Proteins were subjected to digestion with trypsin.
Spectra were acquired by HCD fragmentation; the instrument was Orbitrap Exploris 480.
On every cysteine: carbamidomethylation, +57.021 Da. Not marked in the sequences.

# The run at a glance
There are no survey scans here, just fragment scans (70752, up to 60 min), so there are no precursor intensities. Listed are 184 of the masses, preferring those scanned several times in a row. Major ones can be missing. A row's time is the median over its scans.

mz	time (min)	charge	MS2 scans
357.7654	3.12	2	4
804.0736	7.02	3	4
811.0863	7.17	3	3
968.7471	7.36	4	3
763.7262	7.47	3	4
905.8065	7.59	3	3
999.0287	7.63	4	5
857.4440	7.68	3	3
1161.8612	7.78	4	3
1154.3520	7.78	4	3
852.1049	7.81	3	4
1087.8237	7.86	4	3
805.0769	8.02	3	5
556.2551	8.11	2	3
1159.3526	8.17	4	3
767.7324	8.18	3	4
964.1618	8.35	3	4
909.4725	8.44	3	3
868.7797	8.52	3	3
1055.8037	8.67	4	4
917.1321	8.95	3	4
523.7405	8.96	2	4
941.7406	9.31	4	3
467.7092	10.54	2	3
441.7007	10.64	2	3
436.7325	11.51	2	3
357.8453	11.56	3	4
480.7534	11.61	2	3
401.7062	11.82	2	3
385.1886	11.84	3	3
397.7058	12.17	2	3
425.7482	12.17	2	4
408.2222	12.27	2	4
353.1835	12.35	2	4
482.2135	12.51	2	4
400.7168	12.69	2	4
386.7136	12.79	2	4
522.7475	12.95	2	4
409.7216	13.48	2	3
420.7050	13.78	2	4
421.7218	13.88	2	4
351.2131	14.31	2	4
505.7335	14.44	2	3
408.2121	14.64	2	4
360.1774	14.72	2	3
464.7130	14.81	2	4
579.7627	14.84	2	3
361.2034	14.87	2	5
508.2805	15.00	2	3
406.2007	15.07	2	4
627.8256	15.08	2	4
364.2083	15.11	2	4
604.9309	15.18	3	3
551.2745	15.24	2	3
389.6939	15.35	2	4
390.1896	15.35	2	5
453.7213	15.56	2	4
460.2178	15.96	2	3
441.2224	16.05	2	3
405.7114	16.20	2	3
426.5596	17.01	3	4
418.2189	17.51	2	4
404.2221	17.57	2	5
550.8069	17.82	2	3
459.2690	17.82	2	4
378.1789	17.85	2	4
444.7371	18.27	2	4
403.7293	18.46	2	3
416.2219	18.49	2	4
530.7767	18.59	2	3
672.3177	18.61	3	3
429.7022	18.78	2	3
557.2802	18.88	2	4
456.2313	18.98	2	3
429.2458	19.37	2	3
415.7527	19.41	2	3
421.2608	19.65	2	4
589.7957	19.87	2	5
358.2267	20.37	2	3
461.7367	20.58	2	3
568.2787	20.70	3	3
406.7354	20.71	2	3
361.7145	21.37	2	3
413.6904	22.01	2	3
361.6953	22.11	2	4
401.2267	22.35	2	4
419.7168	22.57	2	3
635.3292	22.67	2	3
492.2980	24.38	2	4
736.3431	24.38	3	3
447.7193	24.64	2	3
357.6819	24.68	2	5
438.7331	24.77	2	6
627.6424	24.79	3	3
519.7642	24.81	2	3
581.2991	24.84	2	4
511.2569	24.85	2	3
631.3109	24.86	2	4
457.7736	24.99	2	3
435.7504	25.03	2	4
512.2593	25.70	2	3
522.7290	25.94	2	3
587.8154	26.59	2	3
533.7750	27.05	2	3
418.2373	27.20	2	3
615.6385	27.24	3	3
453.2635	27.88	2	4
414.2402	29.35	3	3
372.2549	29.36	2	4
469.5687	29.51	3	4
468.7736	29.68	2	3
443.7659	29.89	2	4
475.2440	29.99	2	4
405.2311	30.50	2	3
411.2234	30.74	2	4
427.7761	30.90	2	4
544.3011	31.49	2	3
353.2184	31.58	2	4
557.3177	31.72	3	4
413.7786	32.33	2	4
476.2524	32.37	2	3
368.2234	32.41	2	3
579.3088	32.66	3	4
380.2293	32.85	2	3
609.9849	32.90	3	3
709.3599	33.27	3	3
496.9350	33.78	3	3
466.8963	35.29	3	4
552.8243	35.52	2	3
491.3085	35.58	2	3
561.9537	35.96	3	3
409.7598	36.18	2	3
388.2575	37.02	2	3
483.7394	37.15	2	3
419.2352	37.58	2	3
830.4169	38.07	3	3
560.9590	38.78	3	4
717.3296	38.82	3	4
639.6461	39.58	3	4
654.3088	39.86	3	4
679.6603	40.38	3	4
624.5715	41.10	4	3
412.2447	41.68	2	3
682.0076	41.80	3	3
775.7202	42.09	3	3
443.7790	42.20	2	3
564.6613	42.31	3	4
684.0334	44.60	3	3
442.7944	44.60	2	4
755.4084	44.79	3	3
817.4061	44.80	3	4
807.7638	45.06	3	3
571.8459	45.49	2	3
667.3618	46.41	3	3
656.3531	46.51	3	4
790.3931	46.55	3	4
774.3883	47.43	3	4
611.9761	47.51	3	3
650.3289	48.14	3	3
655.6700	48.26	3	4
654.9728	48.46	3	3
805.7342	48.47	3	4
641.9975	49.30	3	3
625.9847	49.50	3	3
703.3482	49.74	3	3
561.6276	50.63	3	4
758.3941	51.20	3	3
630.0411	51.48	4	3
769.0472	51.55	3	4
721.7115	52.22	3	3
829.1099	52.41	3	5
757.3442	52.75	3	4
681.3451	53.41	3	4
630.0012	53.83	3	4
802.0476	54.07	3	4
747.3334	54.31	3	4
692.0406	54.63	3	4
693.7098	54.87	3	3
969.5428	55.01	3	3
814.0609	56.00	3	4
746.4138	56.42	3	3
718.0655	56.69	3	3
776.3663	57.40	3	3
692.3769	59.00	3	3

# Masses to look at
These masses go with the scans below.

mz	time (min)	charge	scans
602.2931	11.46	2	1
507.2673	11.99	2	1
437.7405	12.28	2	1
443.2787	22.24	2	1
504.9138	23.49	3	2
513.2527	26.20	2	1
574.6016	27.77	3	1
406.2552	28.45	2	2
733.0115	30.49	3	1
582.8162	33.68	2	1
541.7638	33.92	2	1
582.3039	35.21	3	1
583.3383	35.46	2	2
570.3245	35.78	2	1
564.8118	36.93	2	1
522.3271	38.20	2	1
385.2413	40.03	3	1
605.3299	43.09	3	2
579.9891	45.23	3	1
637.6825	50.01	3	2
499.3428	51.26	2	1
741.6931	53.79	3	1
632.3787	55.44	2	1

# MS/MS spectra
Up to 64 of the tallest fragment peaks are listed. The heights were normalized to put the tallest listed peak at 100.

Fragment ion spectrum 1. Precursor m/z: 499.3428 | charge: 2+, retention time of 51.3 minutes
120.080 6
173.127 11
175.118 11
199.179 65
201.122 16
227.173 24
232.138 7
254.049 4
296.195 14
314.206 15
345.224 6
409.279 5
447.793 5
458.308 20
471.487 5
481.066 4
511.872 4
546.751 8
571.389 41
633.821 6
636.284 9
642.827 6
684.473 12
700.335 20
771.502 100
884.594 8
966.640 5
Peptide candidates:
* LLSILILGR	99%
Matched peaks:
- 173.127: int LS-CO
- 175.118: y1
- 199.179: a2
- 201.122: int LS
- 227.173: b2
- 232.138: y2
- 296.195: b3-H2O
- 314.206: b3
- 345.224: y3
- 409.279: b4-H2O
- 458.308: y4
- 571.389: y5
- 684.473: y6
- 771.502: y7
- 884.594: y8

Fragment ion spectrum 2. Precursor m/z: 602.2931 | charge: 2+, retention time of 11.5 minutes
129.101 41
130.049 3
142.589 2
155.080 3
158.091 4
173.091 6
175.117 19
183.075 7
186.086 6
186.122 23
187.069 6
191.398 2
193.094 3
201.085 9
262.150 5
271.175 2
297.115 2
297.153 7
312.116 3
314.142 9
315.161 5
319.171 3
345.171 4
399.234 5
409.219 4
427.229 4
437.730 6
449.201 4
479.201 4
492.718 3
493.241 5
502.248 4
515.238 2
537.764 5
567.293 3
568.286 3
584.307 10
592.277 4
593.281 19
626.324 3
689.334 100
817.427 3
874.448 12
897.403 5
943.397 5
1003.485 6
Peptide candidates:
* EAEGKPLCSGR	99%
Matched peaks:
- 158.091: y1-NH3
- 173.091: a2
- 175.117: y1
- 183.075: b2-H2O
- 186.122: int GK
- 187.069: int EG
- 201.085: b2
- 297.153: int EGK-H2O
- 312.116: b3-H2O
- 315.161: int EGK
- 319.171: y3
- 345.171: y6++
- 409.219: y7++
- 437.730: y8++
- 479.201: y4
- 493.241: y9-H2O++
- 502.248: y9++
- 515.238: b5
- 537.764: y10++
- 592.277: y5
- 593.281: p-H2O++
- 689.334: y6
- 817.427: y7
- 874.448: y8
- 1003.485: y9

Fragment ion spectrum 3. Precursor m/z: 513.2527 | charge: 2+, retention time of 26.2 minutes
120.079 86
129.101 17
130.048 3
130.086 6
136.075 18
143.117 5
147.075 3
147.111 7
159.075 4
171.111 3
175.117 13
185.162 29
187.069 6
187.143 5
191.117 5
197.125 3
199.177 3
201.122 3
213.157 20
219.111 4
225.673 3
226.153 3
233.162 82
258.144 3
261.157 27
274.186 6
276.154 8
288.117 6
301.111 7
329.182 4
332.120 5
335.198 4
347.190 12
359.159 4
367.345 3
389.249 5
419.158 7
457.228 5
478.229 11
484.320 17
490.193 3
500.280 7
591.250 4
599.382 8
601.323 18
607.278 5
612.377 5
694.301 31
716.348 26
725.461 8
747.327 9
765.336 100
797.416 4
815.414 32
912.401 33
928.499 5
Peptide candidates:
* LFASEMAEK	99%
Matched peaks:
- 120.079: imm F
- 129.101: y1-H2O
- 130.086: y1-NH3
- 147.111: y1
- 159.075: int AS
- 191.117: int FA-CO
- 219.111: int FA
- 233.162: a2
- 258.144: y2-H2O
- 261.157: b2
- 276.154: y2
- 288.117: int ASE
- 329.182: y3-H2O
- 347.190: y3
- 419.158: int ASEM
- 478.229: y4
- 694.301: y6
- 747.327: y7-H2O
- 765.336: y7
- 912.401: y8

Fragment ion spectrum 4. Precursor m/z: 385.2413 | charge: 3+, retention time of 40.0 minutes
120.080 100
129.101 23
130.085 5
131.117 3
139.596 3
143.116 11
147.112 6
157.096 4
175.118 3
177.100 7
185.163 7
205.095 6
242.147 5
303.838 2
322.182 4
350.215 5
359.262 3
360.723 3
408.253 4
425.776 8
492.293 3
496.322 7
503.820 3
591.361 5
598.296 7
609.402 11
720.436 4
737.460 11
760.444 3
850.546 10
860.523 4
Peptide candidates:
* FGVLQIHVLK	99%
Matched peaks:
- 120.080: imm F
- 129.101: y1-H2O
- 130.085: y1-NH3
- 147.112: y1
- 157.096: int GV
- 177.100: a2
- 205.095: b2
- 242.147: int LQ
- 350.215: int IHV
- 359.262: y3
- 360.723: y6-NH3++
- 425.776: y7++
- 492.293: int LQIH
- 496.322: y4
- 503.820: y9++
- 609.402: y5
- 720.436: y6-NH3
- 737.460: y6
- 850.546: y7

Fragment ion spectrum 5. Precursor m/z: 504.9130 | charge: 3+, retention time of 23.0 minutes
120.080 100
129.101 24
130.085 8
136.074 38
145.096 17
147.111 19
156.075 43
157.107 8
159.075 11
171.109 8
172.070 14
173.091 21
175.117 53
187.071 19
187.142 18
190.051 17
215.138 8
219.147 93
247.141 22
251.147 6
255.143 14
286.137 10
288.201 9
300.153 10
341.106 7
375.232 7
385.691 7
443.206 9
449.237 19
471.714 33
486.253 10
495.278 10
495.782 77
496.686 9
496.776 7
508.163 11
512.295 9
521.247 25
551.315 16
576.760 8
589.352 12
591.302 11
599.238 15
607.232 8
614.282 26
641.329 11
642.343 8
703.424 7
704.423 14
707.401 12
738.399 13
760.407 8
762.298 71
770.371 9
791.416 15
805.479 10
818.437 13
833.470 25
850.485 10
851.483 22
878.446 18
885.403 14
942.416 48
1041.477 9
Peptide candidates:
* ATIGEVGN(deam)EEHSLR	99%
Matched peaks:
- 145.096: a2
- 157.107: y1-H2O
- 173.091: b2
- 175.117: y1
- 286.137: int GEV
- 288.201: y2
- 300.153: int IGE
- 375.232: y3
- 385.691: y6++
- 443.206: y7++
- 471.714: y8++
- 512.295: y4
- 521.247: y9++
- 576.760: y10-H2O++
- 614.282: y11++
- 641.329: y5
- 770.371: y6
- 885.403: y7
- 942.416: y8
- 1041.477: y9

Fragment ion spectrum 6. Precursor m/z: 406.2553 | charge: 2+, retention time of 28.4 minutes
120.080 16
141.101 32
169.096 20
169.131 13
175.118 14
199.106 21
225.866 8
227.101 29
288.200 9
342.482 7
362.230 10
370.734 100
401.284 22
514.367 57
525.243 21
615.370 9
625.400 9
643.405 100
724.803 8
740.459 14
Peptide candidates:
* APEIILR	99%
Matched peaks:
- 141.101: a2
- 169.096: b2
- 175.118: y1
- 199.106: int PE-CO
- 227.101: int PE
- 288.200: y2
- 370.734: y6++
- 401.284: y3
- 514.367: y4
- 625.400: y5-H2O
- 643.405: y5
- 740.459: y6

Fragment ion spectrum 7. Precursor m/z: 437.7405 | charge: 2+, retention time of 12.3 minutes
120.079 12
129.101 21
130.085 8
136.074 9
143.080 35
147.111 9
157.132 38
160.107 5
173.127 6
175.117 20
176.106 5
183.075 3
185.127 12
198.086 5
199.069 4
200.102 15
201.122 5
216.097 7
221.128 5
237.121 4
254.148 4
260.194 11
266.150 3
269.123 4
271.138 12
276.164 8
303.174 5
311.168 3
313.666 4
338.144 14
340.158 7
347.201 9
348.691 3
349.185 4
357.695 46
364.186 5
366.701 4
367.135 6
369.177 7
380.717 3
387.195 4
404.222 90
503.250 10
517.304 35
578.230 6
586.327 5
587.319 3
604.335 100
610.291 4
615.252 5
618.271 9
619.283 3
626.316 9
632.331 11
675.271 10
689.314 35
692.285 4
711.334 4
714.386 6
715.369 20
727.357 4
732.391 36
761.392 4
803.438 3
Peptide candidates:
* AAQSLGATR	99%
Matched peaks:
- 143.080: b2
- 173.127: int SL-CO
- 175.117: y1
- 198.086: int QS-H2O
- 200.102: int AQ
- 201.122: int SL
- 216.097: int QS
- 271.138: b3
- 276.164: y2
- 340.158: b4-H2O
- 347.201: y3
- 357.695: y7-H2O++
- 366.701: y7++
- 387.195: y4-NH3
- 404.222: y4
- 517.304: y5
- 586.327: y6-H2O
- 604.335: y6
- 714.386: y7-H2O
- 715.369: y7-NH3
- 732.391: y7
- 803.438: y8

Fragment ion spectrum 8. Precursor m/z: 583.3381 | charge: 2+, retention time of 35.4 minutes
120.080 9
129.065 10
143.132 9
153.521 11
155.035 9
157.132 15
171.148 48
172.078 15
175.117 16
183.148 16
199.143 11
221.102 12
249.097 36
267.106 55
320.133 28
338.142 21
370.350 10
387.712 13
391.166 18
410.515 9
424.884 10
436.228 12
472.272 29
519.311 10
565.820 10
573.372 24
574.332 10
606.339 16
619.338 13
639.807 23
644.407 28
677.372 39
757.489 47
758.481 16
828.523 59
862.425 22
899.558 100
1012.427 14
Peptide candidates:
* EHAALAALLTR	99%
Matched peaks:
- 175.117: y1
- 249.097: b2-H2O
- 267.106: b2
- 320.133: b3-H2O
- 338.142: b3
- 391.166: b4-H2O
- 573.372: y5
- 574.332: p-H2O++
- 644.407: y6
- 757.489: y7
- 828.523: y8
- 899.558: y9

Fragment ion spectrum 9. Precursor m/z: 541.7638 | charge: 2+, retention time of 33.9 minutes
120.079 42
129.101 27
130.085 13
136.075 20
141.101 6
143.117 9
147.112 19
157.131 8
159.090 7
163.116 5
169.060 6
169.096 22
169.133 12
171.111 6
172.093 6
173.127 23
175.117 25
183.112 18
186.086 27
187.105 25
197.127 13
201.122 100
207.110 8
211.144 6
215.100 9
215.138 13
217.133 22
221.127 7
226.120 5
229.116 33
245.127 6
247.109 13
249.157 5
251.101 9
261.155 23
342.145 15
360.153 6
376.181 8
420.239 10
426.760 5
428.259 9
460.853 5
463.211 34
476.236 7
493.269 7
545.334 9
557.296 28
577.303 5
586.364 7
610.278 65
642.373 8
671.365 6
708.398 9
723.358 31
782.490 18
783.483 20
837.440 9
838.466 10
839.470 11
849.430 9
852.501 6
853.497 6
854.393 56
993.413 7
Peptide candidates:
* EVMLFSDGGK	99%
Matched peaks:
- 120.079: imm F
- 129.101: y1-H2O
- 130.085: y1-NH3
- 147.112: y1
- 187.105: y2-NH3
- 201.122: a2
- 229.116: b2
- 261.155: y3
- 342.145: b3-H2O
- 360.153: b3
- 376.181: y4
- 463.211: y5
- 610.278: y6
- 723.358: y7
- 854.393: y8

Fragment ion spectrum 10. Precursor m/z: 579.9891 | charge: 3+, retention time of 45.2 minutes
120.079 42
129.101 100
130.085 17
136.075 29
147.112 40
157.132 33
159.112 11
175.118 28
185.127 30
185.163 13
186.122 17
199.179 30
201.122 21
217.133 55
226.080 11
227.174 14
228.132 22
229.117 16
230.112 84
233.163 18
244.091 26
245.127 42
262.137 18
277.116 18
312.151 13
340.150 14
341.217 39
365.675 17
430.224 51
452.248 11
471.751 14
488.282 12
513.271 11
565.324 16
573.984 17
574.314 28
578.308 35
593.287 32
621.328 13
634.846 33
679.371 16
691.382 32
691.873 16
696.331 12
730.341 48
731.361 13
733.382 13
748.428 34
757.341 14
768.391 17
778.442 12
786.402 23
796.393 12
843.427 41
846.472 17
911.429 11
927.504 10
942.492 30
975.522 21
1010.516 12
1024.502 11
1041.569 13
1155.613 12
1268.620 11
Peptide candidates:
* QDILINVVIHYPADK	99%
Matched peaks:
- 129.101: y1-H2O
- 130.085: y1-NH3
- 136.075: imm Y
- 147.112: y1
- 226.080: b2-H2O
- 244.091: b2
- 262.137: y2
- 340.150: b3-NH3
- 341.217: int LIN
- 365.675: y6++
- 430.224: y4
- 452.248: b4-H2O
- 471.751: y8++
- 565.324: b5-H2O
- 573.984: p-H2O+++
- 574.314: p-NH3+++
- 578.308: y10++
- 593.287: y5
- 634.846: y11++
- 679.371: b6-H2O
- 691.382: y12++
- 730.341: y6
- 778.442: b7-H2O
- 843.427: y7
- 942.492: y8
- 1041.569: y9
- 1155.613: y10

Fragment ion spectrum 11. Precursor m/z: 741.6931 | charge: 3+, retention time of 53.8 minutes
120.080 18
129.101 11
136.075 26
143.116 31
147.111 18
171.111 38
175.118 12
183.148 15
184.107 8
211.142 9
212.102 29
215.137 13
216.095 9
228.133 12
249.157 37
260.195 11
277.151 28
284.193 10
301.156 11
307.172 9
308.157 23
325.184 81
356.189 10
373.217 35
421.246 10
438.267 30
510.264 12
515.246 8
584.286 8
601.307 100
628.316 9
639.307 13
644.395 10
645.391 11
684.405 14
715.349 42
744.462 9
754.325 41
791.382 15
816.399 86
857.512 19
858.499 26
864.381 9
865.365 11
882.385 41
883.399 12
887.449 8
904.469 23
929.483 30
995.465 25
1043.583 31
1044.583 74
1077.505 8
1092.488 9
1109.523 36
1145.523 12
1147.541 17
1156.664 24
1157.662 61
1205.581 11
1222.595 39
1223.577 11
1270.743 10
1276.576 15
Peptide candidates:
* AVITATQMMESMITNPMPTR	90%
Matched peaks:
- 143.116: a2
- 171.111: b2
- 175.118: y1
- 284.193: b3
- 301.156: y5++
- 356.189: y3-NH3
- 373.217: y3
- 438.267: b5-H2O
- 584.286: y5-NH3
- 601.307: y5
- 715.349: y6
- 816.399: y7
- 929.483: y8
- 1145.523: b11-H2O
- 1147.541: y10
- 1276.576: b12-H2O
Another precursor seems to contribute: NPILWNVADVVIK, 2+, precursor 740.93. Ions: y1 147.111, b2 212.102, y2 260.195, b3 325.184, y6 644.395, y9 1043.583, y10 1156.664

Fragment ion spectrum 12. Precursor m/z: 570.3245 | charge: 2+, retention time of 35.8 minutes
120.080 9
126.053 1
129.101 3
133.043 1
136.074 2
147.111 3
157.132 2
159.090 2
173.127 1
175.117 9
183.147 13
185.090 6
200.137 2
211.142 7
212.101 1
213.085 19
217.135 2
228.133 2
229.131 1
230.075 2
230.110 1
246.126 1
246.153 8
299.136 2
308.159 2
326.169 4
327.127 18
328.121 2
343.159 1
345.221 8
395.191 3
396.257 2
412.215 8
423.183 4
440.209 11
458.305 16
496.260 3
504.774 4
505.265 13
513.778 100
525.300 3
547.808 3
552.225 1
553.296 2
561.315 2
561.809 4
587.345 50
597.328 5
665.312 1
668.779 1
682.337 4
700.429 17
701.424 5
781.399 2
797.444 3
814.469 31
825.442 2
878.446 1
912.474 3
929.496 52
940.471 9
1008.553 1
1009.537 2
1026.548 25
Peptide candidates:
* LPDNIELVAR	99%
Matched peaks:
- 175.117: y1
- 183.147: a2
- 185.090: int PD-CO
- 200.137: int NI-CO
- 211.142: b2
- 213.085: int PD
- 228.133: int NI
- 229.131: y2-NH3
- 230.075: int DN
- 246.153: y2
- 308.159: b3-H2O
- 326.169: b3
- 327.127: int PDN
- 343.159: int DNI
- 345.221: y3
- 412.215: a4
- 423.183: b4-NH3
- 440.209: b4
- 458.305: y4
- 504.774: y9-H2O++
- 505.265: y9-NH3++
- 513.778: y9++
- 525.300: a5
- 553.296: b5
- 561.315: p-H2O++
- 561.809: p-NH3++
- 587.345: y5
- 665.312: b6-NH3
- 682.337: b6
- 700.429: y6
- 797.444: y7-NH3
- 814.469: y7
- 912.474: y8-NH3
- 929.496: y8
- 1026.548: y9

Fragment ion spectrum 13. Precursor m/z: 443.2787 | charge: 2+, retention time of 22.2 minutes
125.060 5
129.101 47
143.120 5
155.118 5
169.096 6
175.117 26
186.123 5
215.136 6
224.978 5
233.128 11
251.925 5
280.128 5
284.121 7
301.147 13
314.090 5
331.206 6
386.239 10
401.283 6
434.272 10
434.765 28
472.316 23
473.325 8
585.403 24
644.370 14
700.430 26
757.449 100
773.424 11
Peptide candidates:
* KGDIAILR	99%
Matched peaks:
- 169.096: b2-NH3
- 175.117: y1
- 186.123: b2
- 284.121: b3-NH3
- 301.147: b3
- 401.283: y3
- 434.272: p-H2O++
- 434.765: p-NH3++
- 472.316: y4
- 585.403: y5
- 700.430: y6
- 757.449: y7

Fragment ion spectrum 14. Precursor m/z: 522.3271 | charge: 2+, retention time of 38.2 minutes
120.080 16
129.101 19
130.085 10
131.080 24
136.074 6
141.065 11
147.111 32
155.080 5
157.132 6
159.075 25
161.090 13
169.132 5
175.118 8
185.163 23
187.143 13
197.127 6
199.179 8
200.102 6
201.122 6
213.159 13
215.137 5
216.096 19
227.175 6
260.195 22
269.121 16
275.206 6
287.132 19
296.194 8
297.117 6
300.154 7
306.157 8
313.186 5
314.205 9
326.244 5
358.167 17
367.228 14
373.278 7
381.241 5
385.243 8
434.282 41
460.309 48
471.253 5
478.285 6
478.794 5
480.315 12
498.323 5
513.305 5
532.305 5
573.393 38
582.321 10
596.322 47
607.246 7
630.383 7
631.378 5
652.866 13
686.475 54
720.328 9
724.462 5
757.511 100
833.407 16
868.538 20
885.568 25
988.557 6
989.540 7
Peptide candidates:
* ASQALISIIK	99%
Matched peaks:
- 129.101: y1-H2O
- 130.085: y1-NH3
- 131.080: a2
- 141.065: b2-H2O
- 147.111: y1
- 159.075: b2
- 199.179: int LI-CO
- 200.102: int QA
- 201.122: int IS
- 216.096: int SQ
- 227.175: int LI
- 260.195: y2
- 269.121: b3-H2O
- 287.132: b3
- 296.194: int LIS-H2O
- 313.186: int QAL
- 314.205: int LIS
- 358.167: b4
- 373.278: y3
- 385.243: int ALIS
- 434.282: y8-H2O++
- 460.309: y4
- 471.253: b5
- 478.285: y9-NH3++
- 573.393: y5
- 686.475: y6
- 757.511: y7
- 868.538: y8-NH3
- 885.568: y8

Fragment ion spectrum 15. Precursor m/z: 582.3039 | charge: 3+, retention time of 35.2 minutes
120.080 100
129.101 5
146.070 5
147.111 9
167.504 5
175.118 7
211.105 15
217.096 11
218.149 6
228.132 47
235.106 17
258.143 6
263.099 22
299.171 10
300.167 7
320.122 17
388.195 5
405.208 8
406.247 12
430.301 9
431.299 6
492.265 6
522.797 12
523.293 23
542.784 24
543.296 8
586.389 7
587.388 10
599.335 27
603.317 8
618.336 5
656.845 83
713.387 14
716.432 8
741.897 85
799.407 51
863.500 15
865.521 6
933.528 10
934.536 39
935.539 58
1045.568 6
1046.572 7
Peptide candidates: no peptide assigned

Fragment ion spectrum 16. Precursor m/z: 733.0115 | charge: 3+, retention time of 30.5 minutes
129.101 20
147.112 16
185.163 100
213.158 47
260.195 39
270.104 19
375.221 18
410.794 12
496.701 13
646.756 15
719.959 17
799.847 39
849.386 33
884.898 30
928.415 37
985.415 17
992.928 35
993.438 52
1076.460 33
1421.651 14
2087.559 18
Peptide candidates:
* VLESAVANAEHN(deam)EGADVDDLK	75%
* VLESAVAN(deam)AEHNEGADVDDLK	5%
* something unlisted	20%
The peaks do not settle the modification site.
Matched peaks for the leading candidate:
- 129.101: y1-H2O
- 147.112: y1
- 185.163: a2
- 213.158: b2
- 260.195: y2
- 375.221: y3
- 799.847: y15++
- 849.386: y16++
- 884.898: y17++
- 928.415: y18++
- 992.928: y19++
- 993.438: y19++ 13C
- 1076.460: y10

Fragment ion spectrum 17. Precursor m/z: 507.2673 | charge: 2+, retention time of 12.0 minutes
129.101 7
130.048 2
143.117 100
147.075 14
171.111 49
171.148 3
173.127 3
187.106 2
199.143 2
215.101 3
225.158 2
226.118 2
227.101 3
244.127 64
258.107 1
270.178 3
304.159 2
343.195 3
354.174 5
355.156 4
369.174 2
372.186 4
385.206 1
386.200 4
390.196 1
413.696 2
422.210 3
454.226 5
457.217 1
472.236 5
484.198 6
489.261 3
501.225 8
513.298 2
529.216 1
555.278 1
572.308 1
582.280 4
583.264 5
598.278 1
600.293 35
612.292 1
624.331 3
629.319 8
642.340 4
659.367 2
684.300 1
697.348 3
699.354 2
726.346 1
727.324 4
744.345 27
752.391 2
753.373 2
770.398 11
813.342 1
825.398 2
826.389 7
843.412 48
Peptide candidates:
* AVVDKEQPQ	99%
Matched peaks:
- 130.048: y1-NH3
- 143.117: a2
- 147.075: y1
- 171.111: b2
- 171.148: int VV-CO
- 187.106: int VD-CO
- 199.143: int VV
- 215.101: int VD
- 226.118: y2-H2O
- 227.101: y2-NH3
- 244.127: y2
- 258.107: int EQ
- 270.178: b3
- 343.195: int VDK
- 354.174: y3-H2O
- 355.156: y3-NH3
- 372.186: y3
- 385.206: b4
- 386.200: int KEQ
- 413.696: y7-NH3++
- 422.210: y7++
- 472.236: int VDKE
- 484.198: y4-NH3
- 501.225: y4
- 513.298: b5
- 612.292: y5-NH3
- 624.331: b6-H2O
- 629.319: y5
- 642.340: b6
- 727.324: y6-NH3
- 744.345: y6
- 752.391: b7-H2O
- 753.373: b7-NH3
- 770.398: b7
- 825.398: y7-H2O
- 826.389: y7-NH3
- 843.412: y7

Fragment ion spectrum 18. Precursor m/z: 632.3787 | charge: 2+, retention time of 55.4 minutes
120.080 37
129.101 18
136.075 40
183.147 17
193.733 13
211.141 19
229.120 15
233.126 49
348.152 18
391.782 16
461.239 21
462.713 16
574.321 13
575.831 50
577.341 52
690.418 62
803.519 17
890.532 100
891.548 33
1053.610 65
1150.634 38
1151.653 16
Peptide candidates:
* IPYSLIAFIAR	99%
Matched peaks:
- 120.080: imm F
- 136.075: imm Y
- 183.147: a2
- 211.141: b2
- 348.152: int PYS
- 461.239: b4
- 574.321: b5
- 575.831: y10++
- 577.341: y5
- 690.418: y6
- 803.519: y7
- 890.532: y8
- 1053.610: y9
- 1150.634: y10

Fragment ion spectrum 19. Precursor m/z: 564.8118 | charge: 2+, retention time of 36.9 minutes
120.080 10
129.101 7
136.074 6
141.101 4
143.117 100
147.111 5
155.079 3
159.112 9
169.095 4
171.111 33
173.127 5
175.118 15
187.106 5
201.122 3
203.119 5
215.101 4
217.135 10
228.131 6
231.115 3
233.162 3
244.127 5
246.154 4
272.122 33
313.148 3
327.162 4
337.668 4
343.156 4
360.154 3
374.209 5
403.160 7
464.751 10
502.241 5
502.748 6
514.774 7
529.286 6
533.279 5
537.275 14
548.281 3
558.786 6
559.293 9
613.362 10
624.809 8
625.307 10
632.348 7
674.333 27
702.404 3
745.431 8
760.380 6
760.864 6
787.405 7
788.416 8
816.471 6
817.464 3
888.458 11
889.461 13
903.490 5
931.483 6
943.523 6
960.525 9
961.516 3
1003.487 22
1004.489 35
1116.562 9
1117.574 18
Peptide candidates:
* APGSALVAVMGR	90%
Matched peaks:
- 141.101: a2
- 169.095: b2
- 175.118: y1
- 313.148: b4
- 529.286: y11++
- 533.279: y5
- 632.348: y6
- 745.431: y7
- 816.471: y8
- 903.490: y9
- 960.525: y10

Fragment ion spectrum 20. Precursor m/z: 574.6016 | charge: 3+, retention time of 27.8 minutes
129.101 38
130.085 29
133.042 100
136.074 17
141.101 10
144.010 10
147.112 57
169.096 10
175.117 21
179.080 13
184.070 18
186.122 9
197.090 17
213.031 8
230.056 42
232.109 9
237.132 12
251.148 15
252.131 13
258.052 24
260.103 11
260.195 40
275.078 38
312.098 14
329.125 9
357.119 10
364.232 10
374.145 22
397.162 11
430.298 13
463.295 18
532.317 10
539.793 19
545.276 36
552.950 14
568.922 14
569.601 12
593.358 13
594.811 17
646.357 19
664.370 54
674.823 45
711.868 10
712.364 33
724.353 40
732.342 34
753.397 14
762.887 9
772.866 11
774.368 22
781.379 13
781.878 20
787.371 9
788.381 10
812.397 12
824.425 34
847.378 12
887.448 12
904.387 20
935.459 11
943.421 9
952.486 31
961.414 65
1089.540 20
Peptide candidates:
* CNVCVHQACYGILK	99%
Matched peaks:
- 129.101: y1-H2O
- 130.085: y1-NH3
- 133.042: a1
- 136.074: imm Y
- 147.112: y1
- 232.109: int VC-CO
- 237.132: int VH
- 258.052: b2-NH3
- 260.103: int VC
- 260.195: y2
- 275.078: b2
- 357.119: b3-NH3
- 374.145: b3
- 397.162: int CVH
- 430.298: y4
- 545.276: y9++
- 568.922: p-NH3+++
- 593.358: y5
- 594.811: y10++
- 674.823: y11++
- 724.353: y12++
- 753.397: y6
- 772.866: y13-NH3++
- 781.379: y13++
- 781.878: y13++ 13C
- 824.425: y7
- 935.459: y8-NH3
- 952.486: y8
- 1089.540: y9

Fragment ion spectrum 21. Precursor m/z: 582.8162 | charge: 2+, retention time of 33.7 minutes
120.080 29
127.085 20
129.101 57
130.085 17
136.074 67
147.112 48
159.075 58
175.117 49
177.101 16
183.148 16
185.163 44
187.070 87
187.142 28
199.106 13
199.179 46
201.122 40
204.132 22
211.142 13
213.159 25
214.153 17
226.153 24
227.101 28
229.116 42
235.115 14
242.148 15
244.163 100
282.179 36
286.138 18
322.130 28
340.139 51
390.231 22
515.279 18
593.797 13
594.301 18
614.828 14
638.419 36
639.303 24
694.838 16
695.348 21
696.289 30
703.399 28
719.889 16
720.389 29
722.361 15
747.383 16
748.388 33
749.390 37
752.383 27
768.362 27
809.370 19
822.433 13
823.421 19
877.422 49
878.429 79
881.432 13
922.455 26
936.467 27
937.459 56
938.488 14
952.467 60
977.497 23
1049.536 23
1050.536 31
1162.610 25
Peptide candidates:
* VLAELYVSDR	85%
* something unlisted	15%
Matched peaks:
- 136.074: imm Y
- 175.117: y1
- 185.163: a2
- 213.159: b2
- 639.303: y5
- 752.383: y6
- 881.432: y7
- 952.467: y8

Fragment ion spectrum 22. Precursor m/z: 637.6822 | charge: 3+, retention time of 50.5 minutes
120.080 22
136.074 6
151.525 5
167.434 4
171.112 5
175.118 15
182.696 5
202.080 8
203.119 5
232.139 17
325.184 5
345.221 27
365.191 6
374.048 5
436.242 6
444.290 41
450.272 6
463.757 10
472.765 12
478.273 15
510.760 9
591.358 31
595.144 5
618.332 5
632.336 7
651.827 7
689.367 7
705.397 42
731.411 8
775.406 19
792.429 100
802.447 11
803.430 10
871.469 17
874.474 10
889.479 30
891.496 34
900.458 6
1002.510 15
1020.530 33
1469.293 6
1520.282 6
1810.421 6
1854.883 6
Peptide candidates:
* LGIGHPGVASMVSNFVLGR	99%
Matched peaks:
- 120.080: imm F
- 171.112: b2
- 175.118: y1
- 202.080: int SN
- 232.139: y2
- 325.184: int PGVA
- 345.221: y3
- 365.191: int GIGH
- 436.242: b10-H2O++
- 444.290: y4
- 478.273: b5
- 510.760: b11++
- 591.358: y5
- 651.827: b14-H2O++
- 705.397: y6
- 731.411: b8
- 775.406: y7-NH3
- 792.429: y7
- 802.447: b9
- 871.469: b10-H2O
- 874.474: y8-NH3
- 889.479: b10
- 891.496: y8
- 1002.510: b11-H2O
- 1020.530: b11

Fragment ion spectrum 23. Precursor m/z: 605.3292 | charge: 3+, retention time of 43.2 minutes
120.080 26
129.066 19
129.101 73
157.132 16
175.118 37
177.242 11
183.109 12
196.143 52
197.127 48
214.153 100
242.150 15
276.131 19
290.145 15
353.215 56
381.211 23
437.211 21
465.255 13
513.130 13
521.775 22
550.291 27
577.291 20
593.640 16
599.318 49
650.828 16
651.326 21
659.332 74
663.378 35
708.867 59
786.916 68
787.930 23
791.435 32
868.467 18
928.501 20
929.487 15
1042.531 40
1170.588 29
Peptide candidates:
* QIGVVFQNHQLLFDR	99%
Matched peaks:
- 120.080: imm F
- 175.118: y1
- 214.153: a2
- 242.150: b2
- 276.131: int FQ
- 290.145: y2
- 381.211: b4-NH3
- 437.211: y3
- 521.775: y8++
- 550.291: y4
- 577.291: y9-NH3++
- 599.318: p-H2O+++
- 650.828: y10-NH3++
- 651.326: y10-NH3++ 13C
- 659.332: y10++
- 663.378: y5
- 708.867: y11++
- 786.916: y13++
- 791.435: y6
- 868.467: b8-H2O
- 928.501: y7
- 1042.531: y8
- 1170.588: y9

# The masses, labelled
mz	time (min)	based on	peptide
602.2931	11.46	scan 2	EAEGKPLCSGR
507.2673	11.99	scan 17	AVVDKEQPQ
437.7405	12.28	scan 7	AAQSLGATR
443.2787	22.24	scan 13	KGDIAILR
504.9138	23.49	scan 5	ATIGEVGN(deam)EEHSLR
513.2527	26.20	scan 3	LFASEMAEK
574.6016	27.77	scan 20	CNVCVHQACYGILK
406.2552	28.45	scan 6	APEIILR
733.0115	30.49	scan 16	VLESAVANAEHN(deam)EGADVDDLK (uncertain)
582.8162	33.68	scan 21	VLAELYVSDR
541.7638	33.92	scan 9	EVMLFSDGGK
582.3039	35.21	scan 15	no label
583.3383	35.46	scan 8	EHAALAALLTR
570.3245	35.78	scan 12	LPDNIELVAR
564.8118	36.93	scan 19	APGSALVAVMGR
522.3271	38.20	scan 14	ASQALISIIK
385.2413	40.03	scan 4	FGVLQIHVLK
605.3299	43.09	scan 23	QIGVVFQNHQLLFDR
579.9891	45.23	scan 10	QDILINVVIHYPADK
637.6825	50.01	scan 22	LGIGHPGVASMVSNFVLGR
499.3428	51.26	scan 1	LLSILILGR
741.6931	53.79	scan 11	AVITATQMMESMITNPMPTR
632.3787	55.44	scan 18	IPYSLIAFIAR